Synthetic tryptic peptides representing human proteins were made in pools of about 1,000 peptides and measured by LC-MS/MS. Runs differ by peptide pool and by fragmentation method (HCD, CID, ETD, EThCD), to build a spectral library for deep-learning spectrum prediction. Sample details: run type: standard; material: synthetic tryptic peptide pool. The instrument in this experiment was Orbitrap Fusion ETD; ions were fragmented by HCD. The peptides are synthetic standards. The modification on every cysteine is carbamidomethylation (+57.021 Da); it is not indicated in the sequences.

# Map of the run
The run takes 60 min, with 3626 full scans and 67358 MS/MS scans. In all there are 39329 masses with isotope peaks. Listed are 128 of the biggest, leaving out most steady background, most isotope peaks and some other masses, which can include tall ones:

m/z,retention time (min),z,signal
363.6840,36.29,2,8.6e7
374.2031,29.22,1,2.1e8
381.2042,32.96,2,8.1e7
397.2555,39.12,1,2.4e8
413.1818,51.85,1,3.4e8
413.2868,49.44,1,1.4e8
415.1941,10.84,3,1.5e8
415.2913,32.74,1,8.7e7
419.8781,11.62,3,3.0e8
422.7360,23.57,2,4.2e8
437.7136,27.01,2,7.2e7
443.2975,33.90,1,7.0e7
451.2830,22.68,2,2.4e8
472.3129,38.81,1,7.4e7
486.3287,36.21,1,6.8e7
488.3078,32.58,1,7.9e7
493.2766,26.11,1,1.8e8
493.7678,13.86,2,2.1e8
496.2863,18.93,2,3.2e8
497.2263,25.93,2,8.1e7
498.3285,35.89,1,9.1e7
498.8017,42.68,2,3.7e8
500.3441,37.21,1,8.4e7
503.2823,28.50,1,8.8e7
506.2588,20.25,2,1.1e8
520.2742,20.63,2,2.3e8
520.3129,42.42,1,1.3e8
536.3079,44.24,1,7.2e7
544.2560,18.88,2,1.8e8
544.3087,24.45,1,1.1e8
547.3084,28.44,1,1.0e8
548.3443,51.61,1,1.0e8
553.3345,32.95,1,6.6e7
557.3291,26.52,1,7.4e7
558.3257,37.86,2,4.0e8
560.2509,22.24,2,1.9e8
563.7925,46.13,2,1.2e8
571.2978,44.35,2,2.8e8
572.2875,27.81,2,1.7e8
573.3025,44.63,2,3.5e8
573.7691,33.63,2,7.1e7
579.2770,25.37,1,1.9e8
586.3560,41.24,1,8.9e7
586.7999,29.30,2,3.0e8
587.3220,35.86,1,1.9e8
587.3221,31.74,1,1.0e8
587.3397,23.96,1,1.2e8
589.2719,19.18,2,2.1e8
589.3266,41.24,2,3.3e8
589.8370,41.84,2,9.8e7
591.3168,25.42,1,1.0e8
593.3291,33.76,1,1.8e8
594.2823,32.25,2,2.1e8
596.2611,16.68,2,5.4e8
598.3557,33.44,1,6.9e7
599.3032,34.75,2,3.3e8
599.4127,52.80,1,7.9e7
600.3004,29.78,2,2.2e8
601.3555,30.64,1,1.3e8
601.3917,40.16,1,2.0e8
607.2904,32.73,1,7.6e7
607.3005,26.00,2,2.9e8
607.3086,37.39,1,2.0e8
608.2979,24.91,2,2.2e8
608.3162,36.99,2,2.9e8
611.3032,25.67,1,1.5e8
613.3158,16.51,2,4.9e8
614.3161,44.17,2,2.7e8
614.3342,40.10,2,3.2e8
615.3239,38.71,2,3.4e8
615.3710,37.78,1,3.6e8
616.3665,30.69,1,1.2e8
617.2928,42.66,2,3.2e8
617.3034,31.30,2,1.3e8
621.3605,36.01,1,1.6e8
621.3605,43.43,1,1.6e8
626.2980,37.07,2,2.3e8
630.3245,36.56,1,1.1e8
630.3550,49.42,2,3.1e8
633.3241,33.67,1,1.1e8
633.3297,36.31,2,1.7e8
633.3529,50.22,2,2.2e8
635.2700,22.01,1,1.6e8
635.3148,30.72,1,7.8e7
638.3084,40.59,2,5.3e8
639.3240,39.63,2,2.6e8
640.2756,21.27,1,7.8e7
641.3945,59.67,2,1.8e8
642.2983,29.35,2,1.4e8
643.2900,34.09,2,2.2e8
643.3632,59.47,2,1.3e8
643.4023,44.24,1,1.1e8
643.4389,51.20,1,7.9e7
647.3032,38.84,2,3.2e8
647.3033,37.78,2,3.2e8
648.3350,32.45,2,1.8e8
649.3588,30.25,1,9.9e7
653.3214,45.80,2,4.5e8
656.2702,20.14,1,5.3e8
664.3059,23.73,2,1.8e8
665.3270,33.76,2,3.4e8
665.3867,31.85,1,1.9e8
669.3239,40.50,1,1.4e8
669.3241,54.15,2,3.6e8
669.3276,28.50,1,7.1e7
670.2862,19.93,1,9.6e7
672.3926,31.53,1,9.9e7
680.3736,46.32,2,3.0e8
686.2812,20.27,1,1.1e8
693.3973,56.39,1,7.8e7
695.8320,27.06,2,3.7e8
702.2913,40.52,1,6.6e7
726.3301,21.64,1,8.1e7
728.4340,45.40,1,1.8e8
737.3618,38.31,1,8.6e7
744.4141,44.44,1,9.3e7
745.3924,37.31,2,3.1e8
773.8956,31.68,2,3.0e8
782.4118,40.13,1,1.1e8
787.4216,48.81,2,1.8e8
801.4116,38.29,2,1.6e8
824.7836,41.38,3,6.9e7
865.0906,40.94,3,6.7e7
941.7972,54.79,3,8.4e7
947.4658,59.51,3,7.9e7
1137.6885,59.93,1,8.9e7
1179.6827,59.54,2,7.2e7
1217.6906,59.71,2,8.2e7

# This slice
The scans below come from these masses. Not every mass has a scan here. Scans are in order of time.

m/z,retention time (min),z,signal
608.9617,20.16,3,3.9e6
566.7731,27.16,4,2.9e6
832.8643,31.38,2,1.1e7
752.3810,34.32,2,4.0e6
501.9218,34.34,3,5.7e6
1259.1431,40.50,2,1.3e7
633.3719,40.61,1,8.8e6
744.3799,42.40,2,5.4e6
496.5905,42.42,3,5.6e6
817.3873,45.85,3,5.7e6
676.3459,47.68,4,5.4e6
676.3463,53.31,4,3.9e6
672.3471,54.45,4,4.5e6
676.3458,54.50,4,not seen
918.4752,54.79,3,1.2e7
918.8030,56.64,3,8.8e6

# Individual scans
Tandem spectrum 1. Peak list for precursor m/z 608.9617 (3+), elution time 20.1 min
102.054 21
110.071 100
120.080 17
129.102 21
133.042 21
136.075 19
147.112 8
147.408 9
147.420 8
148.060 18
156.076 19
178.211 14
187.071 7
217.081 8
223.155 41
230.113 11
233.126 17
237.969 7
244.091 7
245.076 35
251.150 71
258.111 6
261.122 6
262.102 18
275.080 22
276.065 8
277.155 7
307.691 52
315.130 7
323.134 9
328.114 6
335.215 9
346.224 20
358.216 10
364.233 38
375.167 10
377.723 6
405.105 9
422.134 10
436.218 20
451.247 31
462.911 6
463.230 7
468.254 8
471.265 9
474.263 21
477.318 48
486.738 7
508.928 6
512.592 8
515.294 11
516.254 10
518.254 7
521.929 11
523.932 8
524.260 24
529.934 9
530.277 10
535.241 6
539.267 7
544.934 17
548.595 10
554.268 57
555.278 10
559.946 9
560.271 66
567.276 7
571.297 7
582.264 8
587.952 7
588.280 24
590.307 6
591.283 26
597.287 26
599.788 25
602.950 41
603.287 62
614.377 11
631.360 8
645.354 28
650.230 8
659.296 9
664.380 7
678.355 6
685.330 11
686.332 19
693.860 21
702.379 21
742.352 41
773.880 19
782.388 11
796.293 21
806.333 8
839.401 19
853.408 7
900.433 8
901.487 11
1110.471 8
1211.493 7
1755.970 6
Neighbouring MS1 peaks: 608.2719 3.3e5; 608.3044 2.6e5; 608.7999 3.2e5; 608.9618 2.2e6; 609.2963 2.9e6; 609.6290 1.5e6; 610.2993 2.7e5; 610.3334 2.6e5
Candidate peptides:
1) HLIIHTGEKPYNCNE 99%
Assignments: immonium H at 110.071 | b(2) at 251.150 | p-NH3(3+) at 603.287 | b(5)(2+) at 307.691 | b(4) at 477.318 | a(2) at 223.155 | p-H2O(3+) at 602.950 | b(3) at 364.233 | y(2)-NH3 at 245.076 | b(8)(2+) at 451.247 | b(11)(2+) at 645.354 | int(NC) at 275.080 | immonium E at 102.054 | b(12)-NH3(2+) at 693.860 | b(12)(2+) at 702.379 | y(6) at 796.293 | immonium C(cam) at 133.042 | b(3)-H2O at 346.224 | b(13)-NH3(2+) at 773.880 | immonium Y at 136.075 | b(14)(2+) at 839.401 | y(1) at 148.060 | y(2) at 262.102 | int(PY-CO) at 233.126 | b(5) at 614.377 | b(13)(2+) at 782.388 | b(8) at 901.487 | b(9)(2+) at 515.294 | b(6)(2+) at 358.216 | y(3) at 422.134 | int(PYN) at 375.167 | y(3)-NH3 at 405.105 | int(EKPY) at 518.254 | int(GE) at 187.071 | y(10) at 1211.493 | y(2)-H2O at 244.091 | int(PY) at 261.122 | b(7)-H2O(2+) at 377.723

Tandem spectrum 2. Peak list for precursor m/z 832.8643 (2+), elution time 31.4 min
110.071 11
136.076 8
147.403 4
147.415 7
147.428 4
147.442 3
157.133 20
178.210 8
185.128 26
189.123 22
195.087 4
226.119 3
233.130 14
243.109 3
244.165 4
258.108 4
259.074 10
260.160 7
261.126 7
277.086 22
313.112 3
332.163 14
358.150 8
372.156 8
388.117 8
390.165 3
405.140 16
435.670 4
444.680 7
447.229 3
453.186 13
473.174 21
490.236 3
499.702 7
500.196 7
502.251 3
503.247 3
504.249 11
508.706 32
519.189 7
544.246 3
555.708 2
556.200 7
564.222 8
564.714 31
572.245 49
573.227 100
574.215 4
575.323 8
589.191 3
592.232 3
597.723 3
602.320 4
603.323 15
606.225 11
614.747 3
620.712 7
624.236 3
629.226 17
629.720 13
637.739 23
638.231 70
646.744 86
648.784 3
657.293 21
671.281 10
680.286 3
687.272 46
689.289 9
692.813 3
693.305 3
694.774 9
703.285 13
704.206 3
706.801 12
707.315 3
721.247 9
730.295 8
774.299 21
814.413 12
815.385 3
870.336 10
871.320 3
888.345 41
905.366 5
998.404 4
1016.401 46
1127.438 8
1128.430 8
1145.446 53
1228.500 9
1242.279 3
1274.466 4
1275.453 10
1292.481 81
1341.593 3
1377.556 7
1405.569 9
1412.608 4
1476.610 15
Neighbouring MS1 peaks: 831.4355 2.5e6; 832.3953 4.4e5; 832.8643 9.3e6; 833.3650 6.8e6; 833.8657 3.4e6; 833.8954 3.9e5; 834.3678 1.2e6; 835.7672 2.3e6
Candidate peptides:
1) HGYDVDSNQEM(ox)IALG 99%
Assignments: b(10)(2+) at 573.227 | b(11)(2+) at 646.744 | b(11) at 1292.481 | b(11)-NH3(2+) at 638.231 | b(10) at 1145.446 | b(5) at 572.245 | b(9) at 1016.401 | b(6) at 687.272 | b(8) at 888.345 | b(9)(2+) at 508.706 | b(10)-NH3(2+) at 564.714 | int(IA) at 185.128 | b(11)-H2O(2+) at 637.739 | int(EM(ox)) at 277.086 | y(2) at 189.123 | b(4) at 473.174 | b(7) at 774.299 | int(IA-CO) at 157.133 | int(QEM(ox)) at 405.140 | b(13) at 1476.610 | int(M(ox)I-CO) at 233.130 | int(M(ox)IA) at 332.163 | b(12)(2+) at 703.285 | immonium H at 110.071 | int(EM(ox)-H2O) at 259.074 | b(8)-H2O at 870.336 | b(11)-NH3 at 1275.453 | b(12) at 1405.569 | b(12)-NH3(2+) at 694.774 | b(3) at 358.150 | b(10)-NH3 at 1128.430 | b(10)-H2O at 1127.438 | int(NQE) at 372.156 | b(10)-H2O(2+) at 564.222 | b(13)-NH3(2+) at 730.295 | immonium Y at 136.076 | b(8)(2+) at 444.680 | b(9)-H2O(2+) at 499.702 | int(NQEM(ox)) at 519.189 | y(3) at 260.160 | a(12) at 1377.556 | int(M(ox)I) at 261.126 | b(9)-NH3(2+) at 500.196 | b(11)-H2O at 1274.466 | int(QE) at 258.108 | b(8)-H2O(2+) at 435.670 | b(2) at 195.087 | b(13)-CH4SO at 1412.608 | a(5) at 544.246 | int(EM(ox)I) at 390.165 | b(8)-NH3 at 871.320 | int(NQ) at 243.109

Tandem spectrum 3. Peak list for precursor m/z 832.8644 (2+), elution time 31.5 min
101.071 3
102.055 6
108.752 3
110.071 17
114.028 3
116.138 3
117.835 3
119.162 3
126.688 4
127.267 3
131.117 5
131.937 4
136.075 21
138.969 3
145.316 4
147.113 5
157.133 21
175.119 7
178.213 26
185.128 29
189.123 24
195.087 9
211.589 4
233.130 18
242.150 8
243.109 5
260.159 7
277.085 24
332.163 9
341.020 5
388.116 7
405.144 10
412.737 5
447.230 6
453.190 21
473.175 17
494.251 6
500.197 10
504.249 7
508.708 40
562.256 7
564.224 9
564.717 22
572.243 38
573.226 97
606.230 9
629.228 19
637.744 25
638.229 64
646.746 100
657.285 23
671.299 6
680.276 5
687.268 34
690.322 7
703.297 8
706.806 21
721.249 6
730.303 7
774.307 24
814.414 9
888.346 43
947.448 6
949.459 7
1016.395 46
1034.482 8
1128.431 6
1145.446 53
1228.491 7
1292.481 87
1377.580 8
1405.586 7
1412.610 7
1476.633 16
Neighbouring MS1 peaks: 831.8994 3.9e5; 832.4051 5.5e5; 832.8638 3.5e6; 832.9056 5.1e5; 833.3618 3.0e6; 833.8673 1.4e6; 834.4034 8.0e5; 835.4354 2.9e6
Same precursor as scan 2 and at about the same time. Recurring here: scan 2's b(10), b(10)(2+), b(11), b(11)(2+), b(12), b(12)(2+), y(2) and y(3).
Candidate peptides:
1) HGYDVDSNQEM(ox)IALG 99%
Assignments: b(11)(2+) at 646.746 | b(10)(2+) at 573.226 | b(11) at 1292.481 | b(11)-NH3(2+) at 638.229 | b(10) at 1145.446 | b(9) at 1016.395 | b(8) at 888.346 | b(9)(2+) at 508.708 | b(5) at 572.243 | b(6) at 687.268 | int(IA) at 185.128 | b(11)-H2O(2+) at 637.744 | int(EM(ox)) at 277.085 | y(2) at 189.123 | b(7) at 774.307 | b(10)-NH3(2+) at 564.717 | immonium Y at 136.075 | int(IA-CO) at 157.133 | b(4) at 473.175 | immonium H at 110.071 | b(9)-NH3(2+) at 500.197 | int(QEM(ox)) at 405.144 | b(2) at 195.087 | int(M(ox)IA) at 332.163 | b(10)-H2O(2+) at 564.224 | y(3)-H2O at 242.150 | a(12) at 1377.580 | b(12)(2+) at 703.297 | b(12) at 1405.586 | b(13)-NH3(2+) at 730.303 | b(13)-CH4SO at 1412.610 | b(11)-CH4SO at 1228.491 | y(3) at 260.159 | b(10)-NH3 at 1128.431 | immonium E at 102.055 | int(NQ) at 243.109 | immonium Q at 101.071

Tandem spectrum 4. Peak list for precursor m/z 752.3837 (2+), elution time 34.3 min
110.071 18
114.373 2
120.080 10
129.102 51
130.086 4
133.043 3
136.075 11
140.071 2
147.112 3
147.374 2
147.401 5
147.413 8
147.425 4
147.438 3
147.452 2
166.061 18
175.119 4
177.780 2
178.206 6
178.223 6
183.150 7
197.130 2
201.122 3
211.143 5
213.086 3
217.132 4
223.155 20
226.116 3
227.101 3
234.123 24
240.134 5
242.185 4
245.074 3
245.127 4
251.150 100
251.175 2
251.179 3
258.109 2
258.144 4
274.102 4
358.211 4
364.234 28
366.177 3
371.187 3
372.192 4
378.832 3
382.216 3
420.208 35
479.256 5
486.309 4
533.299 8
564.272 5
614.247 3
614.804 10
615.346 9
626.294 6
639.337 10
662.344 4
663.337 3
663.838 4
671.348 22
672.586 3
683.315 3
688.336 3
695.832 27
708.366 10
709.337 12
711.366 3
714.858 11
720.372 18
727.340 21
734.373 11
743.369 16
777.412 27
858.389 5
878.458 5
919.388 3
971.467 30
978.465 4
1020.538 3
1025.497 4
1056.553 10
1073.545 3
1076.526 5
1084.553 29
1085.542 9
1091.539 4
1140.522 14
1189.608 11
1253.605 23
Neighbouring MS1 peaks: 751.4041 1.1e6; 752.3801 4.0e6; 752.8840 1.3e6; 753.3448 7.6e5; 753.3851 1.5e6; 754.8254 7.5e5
Candidate peptides:
1) LHIDM(ox)TPFLKESG 90%
Assignments: b(2) at 251.150 | y(4) at 420.208 | b(8) at 971.467 | b(9) at 1084.553 | b(3) at 364.234 | y(12)(2+) at 695.832 | y(7) at 777.412 | y(11) at 1253.605 | b(11)(2+) at 671.348 | b(6) at 727.340 | a(2) at 223.155 | p-CH4SO(2+) at 720.372 | immonium H at 110.071 | p-H2O(2+) at 743.369 | y(10) at 1140.522 | b(6)-H2O at 709.337 | b(12)(2+) at 714.858 | y(11)-CH4SO at 1189.608 | a(9) at 1056.553 | immonium F at 120.080 | b(9)+i at 1085.542 | int(PFLKE) at 615.346 | y(5) at 533.299 | b(5) at 626.294 | y(10)-CH4SO at 1076.526 | b(4) at 479.256 | y(8) at 878.458 | int(KE-H2O) at 240.134 | y(9) at 1025.497 | y(3)-H2O at 274.102 | y(12)-CH4SO(2+) at 663.838 | y(6)-H2O at 662.344 | int(LK) at 242.185 | int(KE) at 258.144 | int(PF-CO) at 217.132 | int(PFLK) at 486.309 | int(PF) at 245.127 | int(PFL) at 358.211 | b(9)-CH4SO at 1020.538 | y(6)-NH3 at 663.337 | int(HID) at 366.177

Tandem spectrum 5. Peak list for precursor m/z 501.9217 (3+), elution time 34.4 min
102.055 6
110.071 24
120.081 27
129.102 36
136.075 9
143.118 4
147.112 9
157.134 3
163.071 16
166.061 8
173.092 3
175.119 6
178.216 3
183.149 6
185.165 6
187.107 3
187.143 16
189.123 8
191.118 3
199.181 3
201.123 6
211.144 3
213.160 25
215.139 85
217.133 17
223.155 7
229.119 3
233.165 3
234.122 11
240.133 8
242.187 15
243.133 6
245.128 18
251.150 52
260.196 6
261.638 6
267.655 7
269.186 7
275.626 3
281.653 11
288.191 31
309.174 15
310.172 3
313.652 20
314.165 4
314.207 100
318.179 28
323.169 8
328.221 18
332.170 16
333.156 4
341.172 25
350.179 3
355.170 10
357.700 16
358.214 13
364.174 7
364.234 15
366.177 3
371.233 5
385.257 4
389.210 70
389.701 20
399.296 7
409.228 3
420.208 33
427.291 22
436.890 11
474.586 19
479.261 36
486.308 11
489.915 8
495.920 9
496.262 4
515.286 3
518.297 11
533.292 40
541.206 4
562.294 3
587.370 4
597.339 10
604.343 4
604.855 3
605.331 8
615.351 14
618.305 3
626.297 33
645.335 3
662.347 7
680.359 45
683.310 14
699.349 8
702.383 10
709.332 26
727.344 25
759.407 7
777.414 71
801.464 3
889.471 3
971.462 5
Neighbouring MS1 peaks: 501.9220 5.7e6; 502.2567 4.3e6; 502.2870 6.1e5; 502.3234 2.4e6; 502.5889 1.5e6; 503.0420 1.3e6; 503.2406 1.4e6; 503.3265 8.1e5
Same neutral mass as scan 4, in a different charge state and at about the same time. The peaks in common include scan 4's b(3), b(4), b(5), b(6), b(8), y(4), y(5) and y(7).
Candidate peptides:
1) LHIDM(ox)TPFLKESG 99%
Assignments: y(7) at 777.414 | y(7)(2+) at 389.210 | b(2) at 251.150 | y(6) at 680.359 | y(5) at 533.292 | b(4) at 479.261 | y(4) at 420.208 | b(5) at 626.297 | immonium F at 120.081 | b(6)-H2O at 709.332 | b(6) at 727.344 | immonium H at 110.071 | b(5)(2+) at 313.652 | int(PF) at 245.128 | int(PF-CO) at 217.133 | y(2) at 163.071 | y(6)-NH3(2+) at 332.170 | int(LK) at 242.187 | b(3) at 364.234 | int(PFLKE) at 615.351 | int(PFL) at 358.214 | int(FLKE) at 518.297 | int(PFLK) at 486.308 | b(6)-H2O(2+) at 355.170 | int(PFLKES) at 702.383 | p-H2O(3+) at 495.920 | a(6) at 699.349 | b(4)(2+) at 240.133 | a(2) at 223.155 | y(7)-H2O at 759.407 | y(6)-H2O at 662.347 | b(6)(2+) at 364.174 | int(ID-CO) at 201.123 | immonium E at 102.055 | int(LKE) at 371.233 | b(8) at 971.462 | p-H2O(3+)+i at 496.262 | y(11)-H2O(2+) at 618.305 | y(5)-H2O at 515.286 | b(5)-CH4SO at 562.294 | int(ID) at 229.119 | int(HID) at 366.177

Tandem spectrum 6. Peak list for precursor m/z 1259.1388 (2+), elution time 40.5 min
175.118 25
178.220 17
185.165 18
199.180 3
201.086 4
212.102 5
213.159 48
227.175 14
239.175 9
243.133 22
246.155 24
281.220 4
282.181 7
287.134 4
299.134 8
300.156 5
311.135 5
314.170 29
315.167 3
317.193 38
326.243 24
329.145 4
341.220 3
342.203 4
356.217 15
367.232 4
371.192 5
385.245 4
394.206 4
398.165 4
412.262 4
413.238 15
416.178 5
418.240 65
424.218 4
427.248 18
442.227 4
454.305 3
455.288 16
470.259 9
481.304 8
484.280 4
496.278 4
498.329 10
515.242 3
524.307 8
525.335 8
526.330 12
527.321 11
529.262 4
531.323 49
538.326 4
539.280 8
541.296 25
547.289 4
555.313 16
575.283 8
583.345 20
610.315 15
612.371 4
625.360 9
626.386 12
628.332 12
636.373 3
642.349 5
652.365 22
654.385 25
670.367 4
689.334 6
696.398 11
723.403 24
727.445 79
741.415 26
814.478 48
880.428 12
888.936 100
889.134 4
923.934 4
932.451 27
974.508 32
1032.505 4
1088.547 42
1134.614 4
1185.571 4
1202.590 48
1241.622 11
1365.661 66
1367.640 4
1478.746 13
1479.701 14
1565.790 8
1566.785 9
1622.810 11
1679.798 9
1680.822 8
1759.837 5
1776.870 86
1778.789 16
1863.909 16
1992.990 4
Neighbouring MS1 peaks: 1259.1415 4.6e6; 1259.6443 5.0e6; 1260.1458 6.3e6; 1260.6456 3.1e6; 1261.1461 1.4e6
Candidate peptides:
1) VLLEAGASPGGSIYNNCSPVLTAAR 99%
Assignments: y(17)(2+) at 888.936 | y(17) at 1776.870 | y(7) at 727.445 | y(12) at 1365.661 | y(4) at 418.240 | y(5) at 531.323 | b(2) at 213.159 | y(8) at 814.478 | y(11) at 1202.590 | y(10) at 1088.547 | y(3) at 317.193 | y(9) at 974.508 | int(LEA) at 314.170 | y(18)(2+) at 932.451 | b(8) at 741.415 | y(1) at 175.118 | b(7) at 654.385 | b(3) at 326.243 | y(2) at 246.155 | b(8)-H2O at 723.403 | int(LE) at 243.133 | b(6) at 583.345 | int(LLEA) at 427.248 | a(2) at 185.165 | b(4) at 455.288 | y(18) at 1863.909 | int(LLE) at 356.217 | int(LL) at 227.175 | y(13) at 1478.746 | b(5) at 526.330 | y(17)-NH3(2+) at 880.428 | a(7) at 626.386 | y(15) at 1622.810 | a(5) at 498.329 | y(14)+i at 1566.785 | y(16) at 1679.798 | int(PGGSIY) at 575.283 | y(14) at 1565.790 | int(SPGG) at 299.134 | y(16)+i at 1680.822 | int(PGG) at 212.102 | y(17)-NH3 at 1759.837 | int(LEAG) at 371.192 | y(18)-NH3(2+) at 923.934 | int(AGAS) at 287.134 | int(VLTA) at 385.245 | y(6)-H2O at 612.371 | y(11)-NH3 at 1185.571 | int(EAGA) at 329.145 | int(EA) at 201.086 | b(13)-H2O at 1134.614 | b(7)-H2O at 636.373 | int(LL-CO) at 199.180 | int(GGSI) at 315.167

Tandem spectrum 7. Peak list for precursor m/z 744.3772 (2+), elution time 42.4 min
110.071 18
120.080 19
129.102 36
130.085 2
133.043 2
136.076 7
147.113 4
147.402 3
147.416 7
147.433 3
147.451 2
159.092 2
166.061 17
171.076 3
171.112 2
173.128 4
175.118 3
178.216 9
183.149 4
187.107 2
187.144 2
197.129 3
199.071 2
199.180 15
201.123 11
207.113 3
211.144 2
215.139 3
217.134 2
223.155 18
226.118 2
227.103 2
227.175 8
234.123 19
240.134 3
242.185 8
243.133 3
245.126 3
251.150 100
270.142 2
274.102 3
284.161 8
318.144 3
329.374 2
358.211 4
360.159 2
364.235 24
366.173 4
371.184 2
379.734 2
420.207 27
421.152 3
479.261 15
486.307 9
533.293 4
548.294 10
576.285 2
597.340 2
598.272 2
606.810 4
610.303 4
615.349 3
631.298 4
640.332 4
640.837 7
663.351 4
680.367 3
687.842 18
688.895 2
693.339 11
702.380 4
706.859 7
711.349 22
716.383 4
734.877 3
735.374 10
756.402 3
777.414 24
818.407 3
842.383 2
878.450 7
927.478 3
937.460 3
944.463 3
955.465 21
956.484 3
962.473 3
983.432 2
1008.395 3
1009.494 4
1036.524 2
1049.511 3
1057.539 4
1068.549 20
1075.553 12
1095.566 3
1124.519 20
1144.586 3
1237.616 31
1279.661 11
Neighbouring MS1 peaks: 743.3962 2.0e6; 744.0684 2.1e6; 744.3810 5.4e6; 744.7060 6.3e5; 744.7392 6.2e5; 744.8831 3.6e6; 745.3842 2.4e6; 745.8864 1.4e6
Relative to scan 5, the neutral mass is about 16.00 Da lighter. Shared peaks include scan 5's b(2), b(3), b(4), y(4), y(5), y(6) and y(7). Moved by the same mass: scan 5's b(5) to 610.303, b(6) to 711.349, b(8) to 955.465.
Candidate peptides:
1) LHIDMTPFLKESG 90%
Assignments: b(2) at 251.150 | y(11) at 1237.616 | y(4) at 420.207 | b(3) at 364.235 | y(7) at 777.414 | b(6) at 711.349 | b(8) at 955.465 | b(9) at 1068.549 | y(10) at 1124.519 | immonium F at 120.080 | a(2) at 223.155 | immonium H at 110.071 | y(12)(2+) at 687.842 | b(4) at 479.261 | b(6)-H2O at 693.339 | p-H2O(2+) at 735.374 | int(PFLK) at 486.307 | int(LK) at 242.185 | y(8) at 878.450 | b(12)(2+) at 706.859 | int(HID) at 366.173 | b(5) at 610.303 | y(5) at 533.293 | int(PFL) at 358.211 | int(PFLKES) at 702.380 | b(11)(2+) at 663.351 | y(9) at 1009.494 | int(PFLKE) at 615.349 | int(PF) at 245.126 | y(3)-H2O at 274.102 | b(8)+i at 956.484 | y(6) at 680.367 | a(8) at 927.478 | b(8)-H2O at 937.460 | int(IDM) at 360.159 | int(PF-CO) at 217.134

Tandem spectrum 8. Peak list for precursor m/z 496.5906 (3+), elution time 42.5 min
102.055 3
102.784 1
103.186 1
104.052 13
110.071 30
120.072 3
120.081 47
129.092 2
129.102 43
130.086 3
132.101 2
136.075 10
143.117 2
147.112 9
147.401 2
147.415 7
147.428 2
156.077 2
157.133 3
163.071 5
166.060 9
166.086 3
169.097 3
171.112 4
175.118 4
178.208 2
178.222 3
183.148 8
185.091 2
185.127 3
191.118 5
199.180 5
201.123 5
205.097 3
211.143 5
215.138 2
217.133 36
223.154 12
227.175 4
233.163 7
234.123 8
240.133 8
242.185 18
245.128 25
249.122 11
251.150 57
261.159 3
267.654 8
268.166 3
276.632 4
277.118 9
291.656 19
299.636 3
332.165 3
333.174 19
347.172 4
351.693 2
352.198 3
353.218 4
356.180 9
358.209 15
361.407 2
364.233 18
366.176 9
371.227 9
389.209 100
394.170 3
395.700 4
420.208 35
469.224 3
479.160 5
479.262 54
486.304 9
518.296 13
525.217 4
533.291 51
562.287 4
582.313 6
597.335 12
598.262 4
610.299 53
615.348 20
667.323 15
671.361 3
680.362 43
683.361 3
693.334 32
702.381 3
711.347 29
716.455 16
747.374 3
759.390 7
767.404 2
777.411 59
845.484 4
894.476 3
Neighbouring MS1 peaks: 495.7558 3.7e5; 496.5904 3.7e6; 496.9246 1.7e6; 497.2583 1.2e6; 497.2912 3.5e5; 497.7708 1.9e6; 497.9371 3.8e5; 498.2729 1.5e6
Same neutral mass as scan 7, at another charge and at about the same time. Recurring here: scan 7's b(3), b(4), b(5), b(6), y(4), y(5), y(6) and y(7).
Candidate peptides:
1) LHIDMTPFLKESG 99%
Assignments: y(7)(2+) at 389.209 | y(7) at 777.411 | b(2) at 251.150 | b(4) at 479.262 | b(5) at 610.299 | y(5) at 533.291 | immonium F at 120.081 | y(6) at 680.362 | int(PF-CO) at 217.133 | y(4) at 420.208 | b(6)-H2O at 693.334 | immonium H at 110.071 | b(6) at 711.347 | int(PF) at 245.128 | int(PFLKE) at 615.348 | int(LK) at 242.185 | b(3) at 364.233 | int(PFL) at 358.209 | int(FLKE) at 518.296 | immonium M at 104.052 | a(2) at 223.154 | int(HID) at 366.176 | b(6)(2+) at 356.180 | int(PFLK) at 486.304 | int(LKE) at 371.227 | b(4)(2+) at 240.133 | int(FL-CO) at 233.163 | a(5) at 582.313 | y(2) at 163.071 | b(7)-H2O(2+) at 395.700 | b(6)-H2O(2+) at 347.172 | int(LKE-H2O) at 353.218 | int(PFLKES) at 702.381 | int(FL) at 261.159 | a(6) at 683.361 | immonium E at 102.055

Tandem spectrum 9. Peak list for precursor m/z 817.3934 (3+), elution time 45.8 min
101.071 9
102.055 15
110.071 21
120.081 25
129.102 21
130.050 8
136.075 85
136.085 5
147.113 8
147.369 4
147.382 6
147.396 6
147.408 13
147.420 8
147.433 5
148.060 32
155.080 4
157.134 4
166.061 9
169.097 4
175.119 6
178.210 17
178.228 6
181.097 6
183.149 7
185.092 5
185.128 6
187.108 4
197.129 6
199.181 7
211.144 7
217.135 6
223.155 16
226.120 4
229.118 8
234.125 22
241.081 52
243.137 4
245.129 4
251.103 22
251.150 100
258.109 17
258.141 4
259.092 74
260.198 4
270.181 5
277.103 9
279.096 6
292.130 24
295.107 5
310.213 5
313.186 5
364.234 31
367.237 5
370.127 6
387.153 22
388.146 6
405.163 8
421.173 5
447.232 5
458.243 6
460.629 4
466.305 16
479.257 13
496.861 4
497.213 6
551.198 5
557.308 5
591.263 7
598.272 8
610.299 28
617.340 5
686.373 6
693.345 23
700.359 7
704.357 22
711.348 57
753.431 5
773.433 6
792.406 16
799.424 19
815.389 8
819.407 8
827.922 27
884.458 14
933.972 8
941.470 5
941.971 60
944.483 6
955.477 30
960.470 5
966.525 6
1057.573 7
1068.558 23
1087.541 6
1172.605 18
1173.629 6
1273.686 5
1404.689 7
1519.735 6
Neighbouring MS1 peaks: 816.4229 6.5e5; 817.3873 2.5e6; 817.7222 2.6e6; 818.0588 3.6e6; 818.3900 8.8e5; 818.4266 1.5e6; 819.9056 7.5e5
Relative to scan 8, the neutral mass is about 962.41 Da heavier. Shared peaks include that scan's b(2), b(3), b(4), b(5) and b(6).
Candidate peptides:
1) LHIDMTPFLKESGNALDYQEE 99%
Assignments: b(2) at 251.150 | immonium Y at 136.075 | y(2)-H2O at 259.092 | b(17)(2+) at 941.971 | b(6) at 711.348 | y(1) at 148.060 | b(3) at 364.234 | b(8) at 955.477 | b(5) at 610.299 | b(15)(2+) at 827.922 | immonium F at 120.081 | int(YQ) at 292.130 | b(9) at 1068.558 | b(6)-H2O at 693.345 | y(3)-H2O at 387.153 | int(DY-CO) at 251.103 | immonium H at 110.071 | int(QE) at 258.109 | a(2) at 223.155 | b(14)(2+) at 792.406 | immonium E at 102.055 | b(16)(2+) at 884.458 | b(4) at 479.257 | immonium Q at 101.071 | y(2) at 277.103 | b(15)-NH3(2+) at 819.407 | int(ID) at 229.118 | y(1)-H2O at 130.050 | y(3) at 405.163 | int(PF-CO) at 217.135 | b(19)(2+) at 1087.541 | int(ESGN) at 388.146 | int(AL) at 185.128 | int(DY) at 279.096 | int(HIDM) at 497.213 | int(YQE) at 421.173 | y(4)-NH3 at 551.198 | int(PF) at 245.129 | int(AL-CO) at 157.134 | int(KE) at 258.141

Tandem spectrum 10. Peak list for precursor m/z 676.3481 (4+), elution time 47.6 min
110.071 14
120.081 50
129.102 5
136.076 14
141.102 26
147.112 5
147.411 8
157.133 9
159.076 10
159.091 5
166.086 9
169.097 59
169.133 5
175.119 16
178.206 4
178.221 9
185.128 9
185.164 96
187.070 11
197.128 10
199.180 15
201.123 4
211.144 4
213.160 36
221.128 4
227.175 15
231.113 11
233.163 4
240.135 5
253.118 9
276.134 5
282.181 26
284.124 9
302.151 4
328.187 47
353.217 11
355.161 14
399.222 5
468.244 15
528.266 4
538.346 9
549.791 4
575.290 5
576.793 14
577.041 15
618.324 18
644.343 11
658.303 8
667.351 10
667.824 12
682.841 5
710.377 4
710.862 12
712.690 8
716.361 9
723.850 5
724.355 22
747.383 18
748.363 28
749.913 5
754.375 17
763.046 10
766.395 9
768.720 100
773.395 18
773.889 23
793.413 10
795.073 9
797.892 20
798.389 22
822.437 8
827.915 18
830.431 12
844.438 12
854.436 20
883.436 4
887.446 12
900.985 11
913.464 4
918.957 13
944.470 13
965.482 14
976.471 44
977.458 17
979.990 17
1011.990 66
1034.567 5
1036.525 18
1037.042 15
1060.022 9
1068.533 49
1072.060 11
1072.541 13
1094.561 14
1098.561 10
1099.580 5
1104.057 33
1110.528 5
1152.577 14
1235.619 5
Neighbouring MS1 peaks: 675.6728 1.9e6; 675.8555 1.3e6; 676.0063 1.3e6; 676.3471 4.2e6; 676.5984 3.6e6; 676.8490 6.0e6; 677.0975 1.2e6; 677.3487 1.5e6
Candidate peptides:
1) VDAIPALADELVMEHGNLM(ox)EHLLR 98%
Assignments: y(20)(3+) at 768.720 | y(17)(2+) at 1011.990 | y(18)(2+) at 1068.533 | y(16)(2+) at 976.471 | y(19)(2+) at 1104.057 | y(12)(2+) at 748.363 | int(AIP) at 282.181 | y(13)(2+)+i at 798.389 | y(13)(2+) at 797.892 | y(14)(2+) at 854.436 | y(18)-CH4SO(2+) at 1036.525 | y(10)(2+) at 618.324 | y(17)-CH4SO(2+) at 979.990 | y(1) at 175.119 | y(18)-CH4SO(2+)+i at 1037.042 | int(PALAD) at 468.244 | y(20)(2+) at 1152.577 | immonium H at 110.071 | y(15)(2+) at 918.957 | y(16)-CH4SO(2+) at 944.470 | y(19)-CH4SO(2+) at 1072.060 | int(AIPA) at 353.217 | y(9) at 1098.561 | y(18)-NH3(2+) at 1060.022 | y(4) at 538.346 | y(12)-CH4SO(2+) at 716.361 | y(18)(3+) at 712.690 | y(14)-CH4SO(2+) at 822.437 | y(11)(2+) at 682.841 | b(4) at 399.222 | y(9)+i at 1099.580 | y(10) at 1235.619 | y(9)-CH4SO at 1034.567 | y(9)(2+) at 549.791

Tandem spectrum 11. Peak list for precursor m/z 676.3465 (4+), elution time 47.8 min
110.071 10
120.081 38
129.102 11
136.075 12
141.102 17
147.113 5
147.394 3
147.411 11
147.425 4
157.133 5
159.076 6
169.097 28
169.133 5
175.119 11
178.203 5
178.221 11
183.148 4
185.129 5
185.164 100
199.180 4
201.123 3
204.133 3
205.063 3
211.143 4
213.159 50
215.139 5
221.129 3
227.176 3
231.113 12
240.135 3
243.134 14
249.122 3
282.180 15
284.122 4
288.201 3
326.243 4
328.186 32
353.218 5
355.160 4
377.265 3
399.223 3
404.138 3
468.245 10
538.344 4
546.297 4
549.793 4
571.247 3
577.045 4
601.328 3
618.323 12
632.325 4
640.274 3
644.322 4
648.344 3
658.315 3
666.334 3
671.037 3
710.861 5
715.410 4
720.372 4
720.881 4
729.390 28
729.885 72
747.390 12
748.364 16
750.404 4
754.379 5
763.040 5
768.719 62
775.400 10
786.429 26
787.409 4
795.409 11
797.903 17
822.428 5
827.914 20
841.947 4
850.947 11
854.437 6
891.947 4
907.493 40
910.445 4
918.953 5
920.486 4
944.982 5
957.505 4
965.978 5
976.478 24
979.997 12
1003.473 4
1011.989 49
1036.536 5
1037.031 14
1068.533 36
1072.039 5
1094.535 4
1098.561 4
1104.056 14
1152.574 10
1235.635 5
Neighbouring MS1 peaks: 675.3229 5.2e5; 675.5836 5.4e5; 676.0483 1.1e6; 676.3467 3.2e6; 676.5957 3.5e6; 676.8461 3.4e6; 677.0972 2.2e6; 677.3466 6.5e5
Same precursor as scan 10 and at about the same time. Recurring here: scan 10's y(14)(2+), y(15)(2+), y(16)(2+), y(17)(2+), y(18)(2+), y(19)(2+), y(20)(2+) and y(20)(3+).
Candidate peptides:
1) VDAIPALADELVMEHGNLM(ox)EHLLR 98%
Assignments: y(20)(3+) at 768.719 | y(17)(2+) at 1011.989 | y(18)(2+) at 1068.533 | y(16)(2+) at 976.478 | y(13)(2+) at 797.903 | y(12)(2+) at 748.364 | int(AIP) at 282.180 | y(19)(2+) at 1104.056 | y(17)-CH4SO(2+) at 979.997 | y(10)(2+) at 618.323 | y(1) at 175.119 | int(PALAD) at 468.245 | immonium H at 110.071 | y(20)(2+) at 1152.574 | y(14)(2+) at 854.437 | y(18)-CH4SO(2+) at 1036.536 | int(AIPA) at 353.218 | y(15)(2+) at 918.953 | b(18)(2+) at 944.982 | y(19)-CH4SO(2+) at 1072.039 | b(16)-H2O(2+) at 822.428 | y(10) at 1235.635 | y(9) at 1098.561 | y(15)-NH3(2+) at 910.445 | y(9)(2+) at 549.793 | y(4) at 538.344 | y(17)-NH3(2+) at 1003.473 | b(4) at 399.223 | y(2) at 288.201

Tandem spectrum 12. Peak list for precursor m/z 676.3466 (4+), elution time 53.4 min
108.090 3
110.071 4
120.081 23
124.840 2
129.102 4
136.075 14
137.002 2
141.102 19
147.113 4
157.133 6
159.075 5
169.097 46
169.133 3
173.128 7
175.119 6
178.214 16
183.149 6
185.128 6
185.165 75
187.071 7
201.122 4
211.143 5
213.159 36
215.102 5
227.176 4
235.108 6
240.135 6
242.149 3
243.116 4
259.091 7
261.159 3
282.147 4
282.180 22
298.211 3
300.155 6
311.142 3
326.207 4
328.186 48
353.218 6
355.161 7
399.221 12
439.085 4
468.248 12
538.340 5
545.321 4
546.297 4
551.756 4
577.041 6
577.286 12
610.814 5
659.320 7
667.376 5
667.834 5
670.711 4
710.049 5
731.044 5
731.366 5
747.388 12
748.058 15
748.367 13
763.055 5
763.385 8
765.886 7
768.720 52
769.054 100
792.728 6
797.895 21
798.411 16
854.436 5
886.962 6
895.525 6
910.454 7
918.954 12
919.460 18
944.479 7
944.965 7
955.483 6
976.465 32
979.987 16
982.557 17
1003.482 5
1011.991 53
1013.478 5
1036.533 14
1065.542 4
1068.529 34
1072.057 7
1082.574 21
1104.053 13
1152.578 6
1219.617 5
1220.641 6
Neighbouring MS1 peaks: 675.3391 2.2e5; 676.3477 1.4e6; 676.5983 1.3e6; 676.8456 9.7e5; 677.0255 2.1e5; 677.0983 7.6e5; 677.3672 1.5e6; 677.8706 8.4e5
The same precursor as scan 11, but 6 min later. A modification may sit on another residue here, which would move the fragments between the two sites. Recurring here: scan 11's y(14)(2+), y(15)(2+), y(16)(2+), y(17)(2+), y(18)(2+), y(19)(2+), y(20)(2+) and y(20)(3+).
Candidate peptides:
1) VDAIPALADELVM(ox)EHGNLMEHLLR 98%
Assignments: y(20)(3+)+i at 769.054 | y(17)(2+) at 1011.991 | y(20)(3+) at 768.720 | y(18)(2+) at 1068.529 | y(16)(2+) at 976.465 | int(AIP) at 282.180 | y(13)(2+) at 797.895 | y(9) at 1082.574 | y(15)(2+)+i at 919.460 | y(17)-CH4SO(2+) at 979.987 | y(18)-CH4SO(2+) at 1036.533 | y(19)(2+) at 1104.053 | y(12)(2+) at 748.367 | y(15)(2+) at 918.954 | int(PALAD) at 468.248 | b(4) at 399.221 | y(16)-CH4SO(2+) at 944.479 | y(16)-CH4SO(2+)+i at 944.965 | y(19)-CH4SO(2+) at 1072.057 | y(15)-NH3(2+) at 910.454 | y(13)-CH4SO(2+) at 765.886 | int(AIPA) at 353.218 | int(DAI) at 300.155 | y(20)(2+) at 1152.578 | y(15)-CH4SO(2+) at 886.962 | y(1) at 175.119 | y(10) at 1219.617 | y(4) at 538.340 | y(17)-NH3(2+) at 1003.482 | y(14)(2+) at 854.436 | y(5) at 667.376 | b(2) at 215.102 | immonium H at 110.071 | y(9)-NH3 at 1065.542 | y(4)-NH3(2+) at 261.159

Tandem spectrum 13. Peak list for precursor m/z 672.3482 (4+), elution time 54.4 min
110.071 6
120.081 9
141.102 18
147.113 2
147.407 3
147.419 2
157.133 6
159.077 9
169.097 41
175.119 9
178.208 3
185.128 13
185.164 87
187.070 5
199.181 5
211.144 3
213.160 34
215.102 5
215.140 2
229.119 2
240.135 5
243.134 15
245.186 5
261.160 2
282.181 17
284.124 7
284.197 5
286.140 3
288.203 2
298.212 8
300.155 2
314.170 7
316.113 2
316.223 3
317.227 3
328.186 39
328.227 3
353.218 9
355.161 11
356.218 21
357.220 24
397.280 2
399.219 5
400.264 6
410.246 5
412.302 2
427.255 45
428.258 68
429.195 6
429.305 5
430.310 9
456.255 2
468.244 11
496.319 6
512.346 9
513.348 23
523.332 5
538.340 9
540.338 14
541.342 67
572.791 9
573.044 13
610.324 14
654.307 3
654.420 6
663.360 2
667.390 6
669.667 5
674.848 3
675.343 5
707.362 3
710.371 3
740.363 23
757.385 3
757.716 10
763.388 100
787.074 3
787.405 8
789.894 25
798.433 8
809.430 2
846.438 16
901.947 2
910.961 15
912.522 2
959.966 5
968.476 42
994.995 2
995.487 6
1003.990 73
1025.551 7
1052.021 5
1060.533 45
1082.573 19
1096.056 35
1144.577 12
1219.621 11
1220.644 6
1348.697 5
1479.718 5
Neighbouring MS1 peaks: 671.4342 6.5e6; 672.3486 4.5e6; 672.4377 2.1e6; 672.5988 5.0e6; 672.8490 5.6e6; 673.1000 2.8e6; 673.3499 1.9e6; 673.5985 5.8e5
Compared with scan 11, the neutral mass is about 15.99 Da lighter. Shared peaks include scan 11's b(4), y(1), y(2) and y(4). Shifted by that mass, divided by the ion's charge: scan 11's y(9) to 1082.573, y(10) to 1219.621, y(10)(2+) to 610.324, y(12)(2+) to 740.363, y(13)(2+) to 789.894.
Candidate peptides:
1) VDAIPALADELVMEHGNLMEHLLR 99%
Assignments: y(20)(3+) at 763.388 | int(LV-CO) at 185.164 | y(17)(2+) at 1003.990 | y(18)(2+) at 1060.533 | y(16)(2+) at 968.476 | int(PA) at 169.097 | y(19)(2+) at 1096.056 | int(LV) at 213.160 | y(13)(2+) at 789.894 | y(12)(2+) at 740.363 | y(9) at 1082.573 | int(PA-CO) at 141.102 | int(AIP) at 282.181 | y(14)(2+) at 846.438 | int(EL) at 243.134 | y(15)(2+) at 910.961 | y(10)(2+) at 610.324 | int(AI) at 185.128 | y(20)(2+) at 1144.577 | int(PALAD) at 468.244 | y(10) at 1219.621 | int(AIPA) at 353.218 | int(DA-CO) at 159.077 | y(1) at 175.119 | y(4) at 538.340 | y(6) at 798.433 | y(8) at 1025.551 | int(AI-CO) at 157.133 | int(LADE) at 429.195 | y(5) at 667.390 | b(10) at 995.487 | y(10)+i at 1220.644 | immonium H at 110.071 | b(4) at 399.219 | b(2) at 215.102 | int(DA) at 187.070 | y(17)(3+) at 669.667 | y(12) at 1479.718 | y(16)-NH3(2+) at 959.966 | y(18)-NH3(2+) at 1052.021 | y(11) at 1348.697 | b(3) at 286.140 | y(18)(3+) at 707.362 | y(11)(2+) at 674.848 | int(IP) at 211.144 | int(DAI) at 300.155 | y(15)-H2O(2+) at 901.947 | int(EL-CO) at 215.140 | y(17)-H2O(2+) at 994.995 | y(7)(2+) at 456.255 | int(ADE) at 316.113 | y(2) at 288.203 | y(4)-NH3(2+) at 261.160

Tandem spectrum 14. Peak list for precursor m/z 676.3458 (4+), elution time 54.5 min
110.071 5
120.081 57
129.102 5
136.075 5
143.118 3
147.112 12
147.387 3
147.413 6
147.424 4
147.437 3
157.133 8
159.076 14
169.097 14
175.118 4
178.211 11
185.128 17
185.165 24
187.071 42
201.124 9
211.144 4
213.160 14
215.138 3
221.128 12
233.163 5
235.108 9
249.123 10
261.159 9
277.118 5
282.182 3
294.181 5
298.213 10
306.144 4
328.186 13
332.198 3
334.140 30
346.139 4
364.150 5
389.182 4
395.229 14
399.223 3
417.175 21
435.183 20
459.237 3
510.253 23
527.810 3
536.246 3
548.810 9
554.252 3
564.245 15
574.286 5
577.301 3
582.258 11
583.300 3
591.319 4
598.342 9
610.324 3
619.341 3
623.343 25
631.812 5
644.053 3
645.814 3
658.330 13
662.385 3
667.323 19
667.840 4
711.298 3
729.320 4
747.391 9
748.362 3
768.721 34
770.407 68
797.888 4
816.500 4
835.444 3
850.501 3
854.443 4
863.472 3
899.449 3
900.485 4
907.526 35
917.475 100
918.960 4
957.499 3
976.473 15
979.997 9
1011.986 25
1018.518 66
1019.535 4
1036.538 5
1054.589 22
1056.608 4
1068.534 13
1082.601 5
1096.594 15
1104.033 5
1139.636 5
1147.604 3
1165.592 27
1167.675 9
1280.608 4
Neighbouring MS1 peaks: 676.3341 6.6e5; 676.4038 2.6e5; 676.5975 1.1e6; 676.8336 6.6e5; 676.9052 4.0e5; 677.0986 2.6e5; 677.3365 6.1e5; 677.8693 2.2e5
The same precursor as scan 11, but 7 min later. A modification may sit on another residue here, which would move the fragments between the two sites. The peaks in common include scan 11's y(13)(2+), y(14)(2+), y(15)(2+), y(16)(2+), y(17)(2+), y(18)(2+), y(19)(2+) and y(20)(3+).
Candidate peptides:
1) VDAIPALADELVM(ox)EHGNLMEHLLR 90%
2) VDAIPALADELVMEHGNLM(ox)EHLLR 5%
Assignments (first sequence): b(19)(2+) at 1018.518 | y(20)(3+) at 768.721 | y(17)(2+) at 1011.986 | y(16)(2+) at 976.473 | y(18)(2+) at 1068.534 | y(17)-CH4SO(2+) at 979.997 | y(4)-NH3(2+) at 261.159 | y(9) at 1082.601 | y(18)-CH4SO(2+) at 1036.538 | immonium H at 110.071 | y(19)(2+) at 1104.033 | y(13)(2+) at 797.888 | y(1) at 175.118 | y(15)(2+) at 918.960 | y(14)(2+) at 854.443 | y(10)(2+) at 610.324 | y(12)(2+) at 748.362 | b(4) at 399.223 | b(7)-H2O at 662.385

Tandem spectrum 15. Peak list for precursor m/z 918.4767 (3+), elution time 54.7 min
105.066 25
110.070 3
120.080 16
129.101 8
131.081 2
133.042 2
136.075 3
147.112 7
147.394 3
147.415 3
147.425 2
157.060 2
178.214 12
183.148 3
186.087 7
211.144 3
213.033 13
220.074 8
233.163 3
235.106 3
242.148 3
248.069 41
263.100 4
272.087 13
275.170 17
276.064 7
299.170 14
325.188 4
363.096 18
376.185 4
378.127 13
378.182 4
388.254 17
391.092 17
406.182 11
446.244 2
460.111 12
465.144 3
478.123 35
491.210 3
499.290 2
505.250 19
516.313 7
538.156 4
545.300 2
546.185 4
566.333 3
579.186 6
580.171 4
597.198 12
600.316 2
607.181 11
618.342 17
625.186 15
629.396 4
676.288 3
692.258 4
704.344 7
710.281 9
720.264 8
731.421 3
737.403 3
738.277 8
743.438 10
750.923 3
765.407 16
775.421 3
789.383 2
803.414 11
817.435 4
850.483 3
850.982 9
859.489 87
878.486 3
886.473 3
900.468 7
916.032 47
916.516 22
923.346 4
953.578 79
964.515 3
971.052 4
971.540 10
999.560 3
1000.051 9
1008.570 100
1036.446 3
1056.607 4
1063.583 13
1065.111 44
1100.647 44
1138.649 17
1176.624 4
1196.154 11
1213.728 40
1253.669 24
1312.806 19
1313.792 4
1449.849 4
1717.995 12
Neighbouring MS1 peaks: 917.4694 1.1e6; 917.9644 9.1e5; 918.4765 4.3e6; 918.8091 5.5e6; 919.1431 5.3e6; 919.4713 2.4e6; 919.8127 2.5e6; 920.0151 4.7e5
Candidate peptides:
1) SCDDFLGQLPNGHVLFPLNLQLGAK 99%
Assignments: y(19)(2+) at 1008.570 | y(16)(2+) at 859.489 | y(9) at 953.578 | y(17)(2+) at 916.032 | y(10) at 1100.647 | y(20)(2+) at 1065.111 | b(2) at 248.069 | y(11) at 1213.728 | b(4) at 478.123 | y(23)(2+) at 1253.669 | y(12) at 1312.806 | int(PNGHV) at 505.250 | b(3) at 363.096 | y(4) at 388.254 | y(21)(2+) at 1138.649 | y(3) at 275.170 | int(CDD) at 391.092 | int(PNGHVL) at 618.342 | immonium F at 120.080 | b(5) at 625.186 | int(LGQ) at 299.170 | int(DDF) at 378.127 | y(16) at 1717.995 | b(4)-H2O at 460.111 | a(5) at 597.198 | b(5)-H2O at 607.181 | y(22)(2+) at 1196.154 | int(PNGH) at 406.182 | y(18)-NH3(2+) at 971.540 | y(7) at 743.438 | y(16)-NH3(2+) at 850.982 | a(6) at 710.281 | y(19)-NH3(2+) at 1000.051 | b(6)-H2O at 720.264 | a(2) at 220.074 | b(6) at 738.277 | y(1)-H2O at 129.101 | y(1) at 147.112 | y(5) at 516.313 | int(CD) at 276.064 | int(GQ) at 186.087 | int(LPN) at 325.188 | y(20)-NH3(2+) at 1056.607 | b(8) at 923.346 | int(DFL) at 376.185 | int(DF) at 263.100 | y(6) at 629.396 | y(12)+i at 1313.792 | y(13) at 1449.849 | int(CDDF) at 538.156 | int(PLNLQ) at 566.333 | int(DF-CO) at 235.106 | immonium H at 110.070 | b(9) at 1036.446 | int(LP) at 211.144 | int(DDFL) at 491.210 | int(LP-CO) at 183.148 | int(QL) at 242.148 | y(5)-NH3 at 499.290 | int(FLGQ) at 446.244 | immonium C(cam) at 133.042

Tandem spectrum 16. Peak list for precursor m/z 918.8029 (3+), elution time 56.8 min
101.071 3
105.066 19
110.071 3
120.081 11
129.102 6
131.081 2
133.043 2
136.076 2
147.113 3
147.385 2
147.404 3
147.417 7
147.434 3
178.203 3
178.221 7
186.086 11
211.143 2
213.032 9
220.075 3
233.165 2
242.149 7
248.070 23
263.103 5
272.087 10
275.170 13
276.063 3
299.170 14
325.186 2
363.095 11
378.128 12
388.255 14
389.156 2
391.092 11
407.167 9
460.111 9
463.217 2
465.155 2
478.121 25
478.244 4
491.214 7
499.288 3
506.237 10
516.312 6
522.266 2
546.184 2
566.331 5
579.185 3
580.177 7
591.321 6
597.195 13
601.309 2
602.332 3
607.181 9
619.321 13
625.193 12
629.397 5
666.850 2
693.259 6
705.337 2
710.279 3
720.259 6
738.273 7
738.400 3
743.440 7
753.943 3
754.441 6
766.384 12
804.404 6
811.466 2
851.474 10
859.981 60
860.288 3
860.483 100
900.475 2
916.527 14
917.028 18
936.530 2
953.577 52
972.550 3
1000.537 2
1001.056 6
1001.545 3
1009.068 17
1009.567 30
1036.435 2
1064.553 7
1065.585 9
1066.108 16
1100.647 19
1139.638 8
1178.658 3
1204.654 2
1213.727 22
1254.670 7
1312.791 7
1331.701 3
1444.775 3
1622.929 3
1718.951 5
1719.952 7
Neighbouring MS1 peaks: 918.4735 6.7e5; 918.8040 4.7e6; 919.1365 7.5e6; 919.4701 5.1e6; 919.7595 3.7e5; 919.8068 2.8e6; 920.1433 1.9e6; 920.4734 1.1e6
Against scan 15, the neutral mass is about 0.98 Da heavier. Shared peaks include scan 15's y(4), y(5), y(6), y(7), y(9), y(10), y(11) and y(12). Moved by the same mass, divided by the ion's charge: that scan's y(16) to 1718.951, y(16)(2+) to 859.981, y(17)(2+) to 916.527, y(19)(2+) to 1009.068.
Candidate peptides:
1) SCDDFLGQLPN(deam)GHVLFPLNLQLGAK 95%
Assignments: y(16)(2+)+i at 860.483 | y(16)(2+) at 859.981 | y(9) at 953.577 | y(19)(2+)+i at 1009.567 | b(4) at 478.121 | b(2) at 248.070 | y(11) at 1213.727 | y(10) at 1100.647 | y(17)(2+)+i at 917.028 | y(19)(2+) at 1009.068 | int(LGQ) at 299.170 | y(4) at 388.255 | y(17)(2+) at 916.527 | y(3) at 275.170 | int(PN(deam)GHVL) at 619.321 | a(5) at 597.195 | int(DDF) at 378.128 | b(5) at 625.193 | int(CDD) at 391.092 | immonium F at 120.081 | b(3) at 363.095 | int(GQ) at 186.086 | y(16)-NH3(2+) at 851.474 | int(PN(deam)GHV) at 506.237 | b(4)-H2O at 460.111 | b(5)-H2O at 607.181 | int(PN(deam)GH) at 407.167 | y(7) at 743.440 | int(DDFL) at 491.214 | y(12) at 1312.791 | b(6) at 738.273 | int(QL) at 242.149 | y(16)+i at 1719.952 | y(1)-H2O at 129.102 | y(5) at 516.312 | b(6)-H2O at 720.259 | int(DF) at 263.103 | int(PLNLQ) at 566.331 | y(6) at 629.397 | y(16) at 1718.951 | a(2) at 220.075 | immonium Q at 101.071 | immonium H at 110.071 | a(6) at 710.279 | y(1) at 147.113 | y(14)(2+) at 753.943 | y(5)-NH3 at 499.288 | int(CD) at 276.063 | b(9) at 1036.435 | int(PLN) at 325.186 | immonium C(cam) at 133.043 | y(19)-NH3(2+) at 1000.537 | y(15)(2+) at 811.466 | int(LP) at 211.143

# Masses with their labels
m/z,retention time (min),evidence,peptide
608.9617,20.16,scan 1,HLIIHTGEKPYNCNE
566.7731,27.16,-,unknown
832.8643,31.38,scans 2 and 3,HGYDVDSNQEM(ox)IALG
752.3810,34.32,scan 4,LHIDM(ox)TPFLKESG
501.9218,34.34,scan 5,LHIDM(ox)TPFLKESG
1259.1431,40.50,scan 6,VLLEAGASPGGSIYNNCSPVLTAAR
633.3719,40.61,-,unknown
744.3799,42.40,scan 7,LHIDMTPFLKESG
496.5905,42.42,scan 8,LHIDMTPFLKESG
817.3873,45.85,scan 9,LHIDMTPFLKESGNALDYQEE
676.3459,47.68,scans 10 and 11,VDAIPALADELVMEHGNLM(ox)EHLLR
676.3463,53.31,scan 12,VDAIPALADELVM(ox)EHGNLMEHLLR
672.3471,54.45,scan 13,VDAIPALADELVMEHGNLMEHLLR
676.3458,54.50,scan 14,VDAIPALADELVM(ox)EHGNLMEHLLR (site uncertain)
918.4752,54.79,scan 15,SCDDFLGQLPNGHVLFPLNLQLGAK
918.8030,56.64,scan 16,SCDDFLGQLPN(deam)GHVLFPLNLQLGAK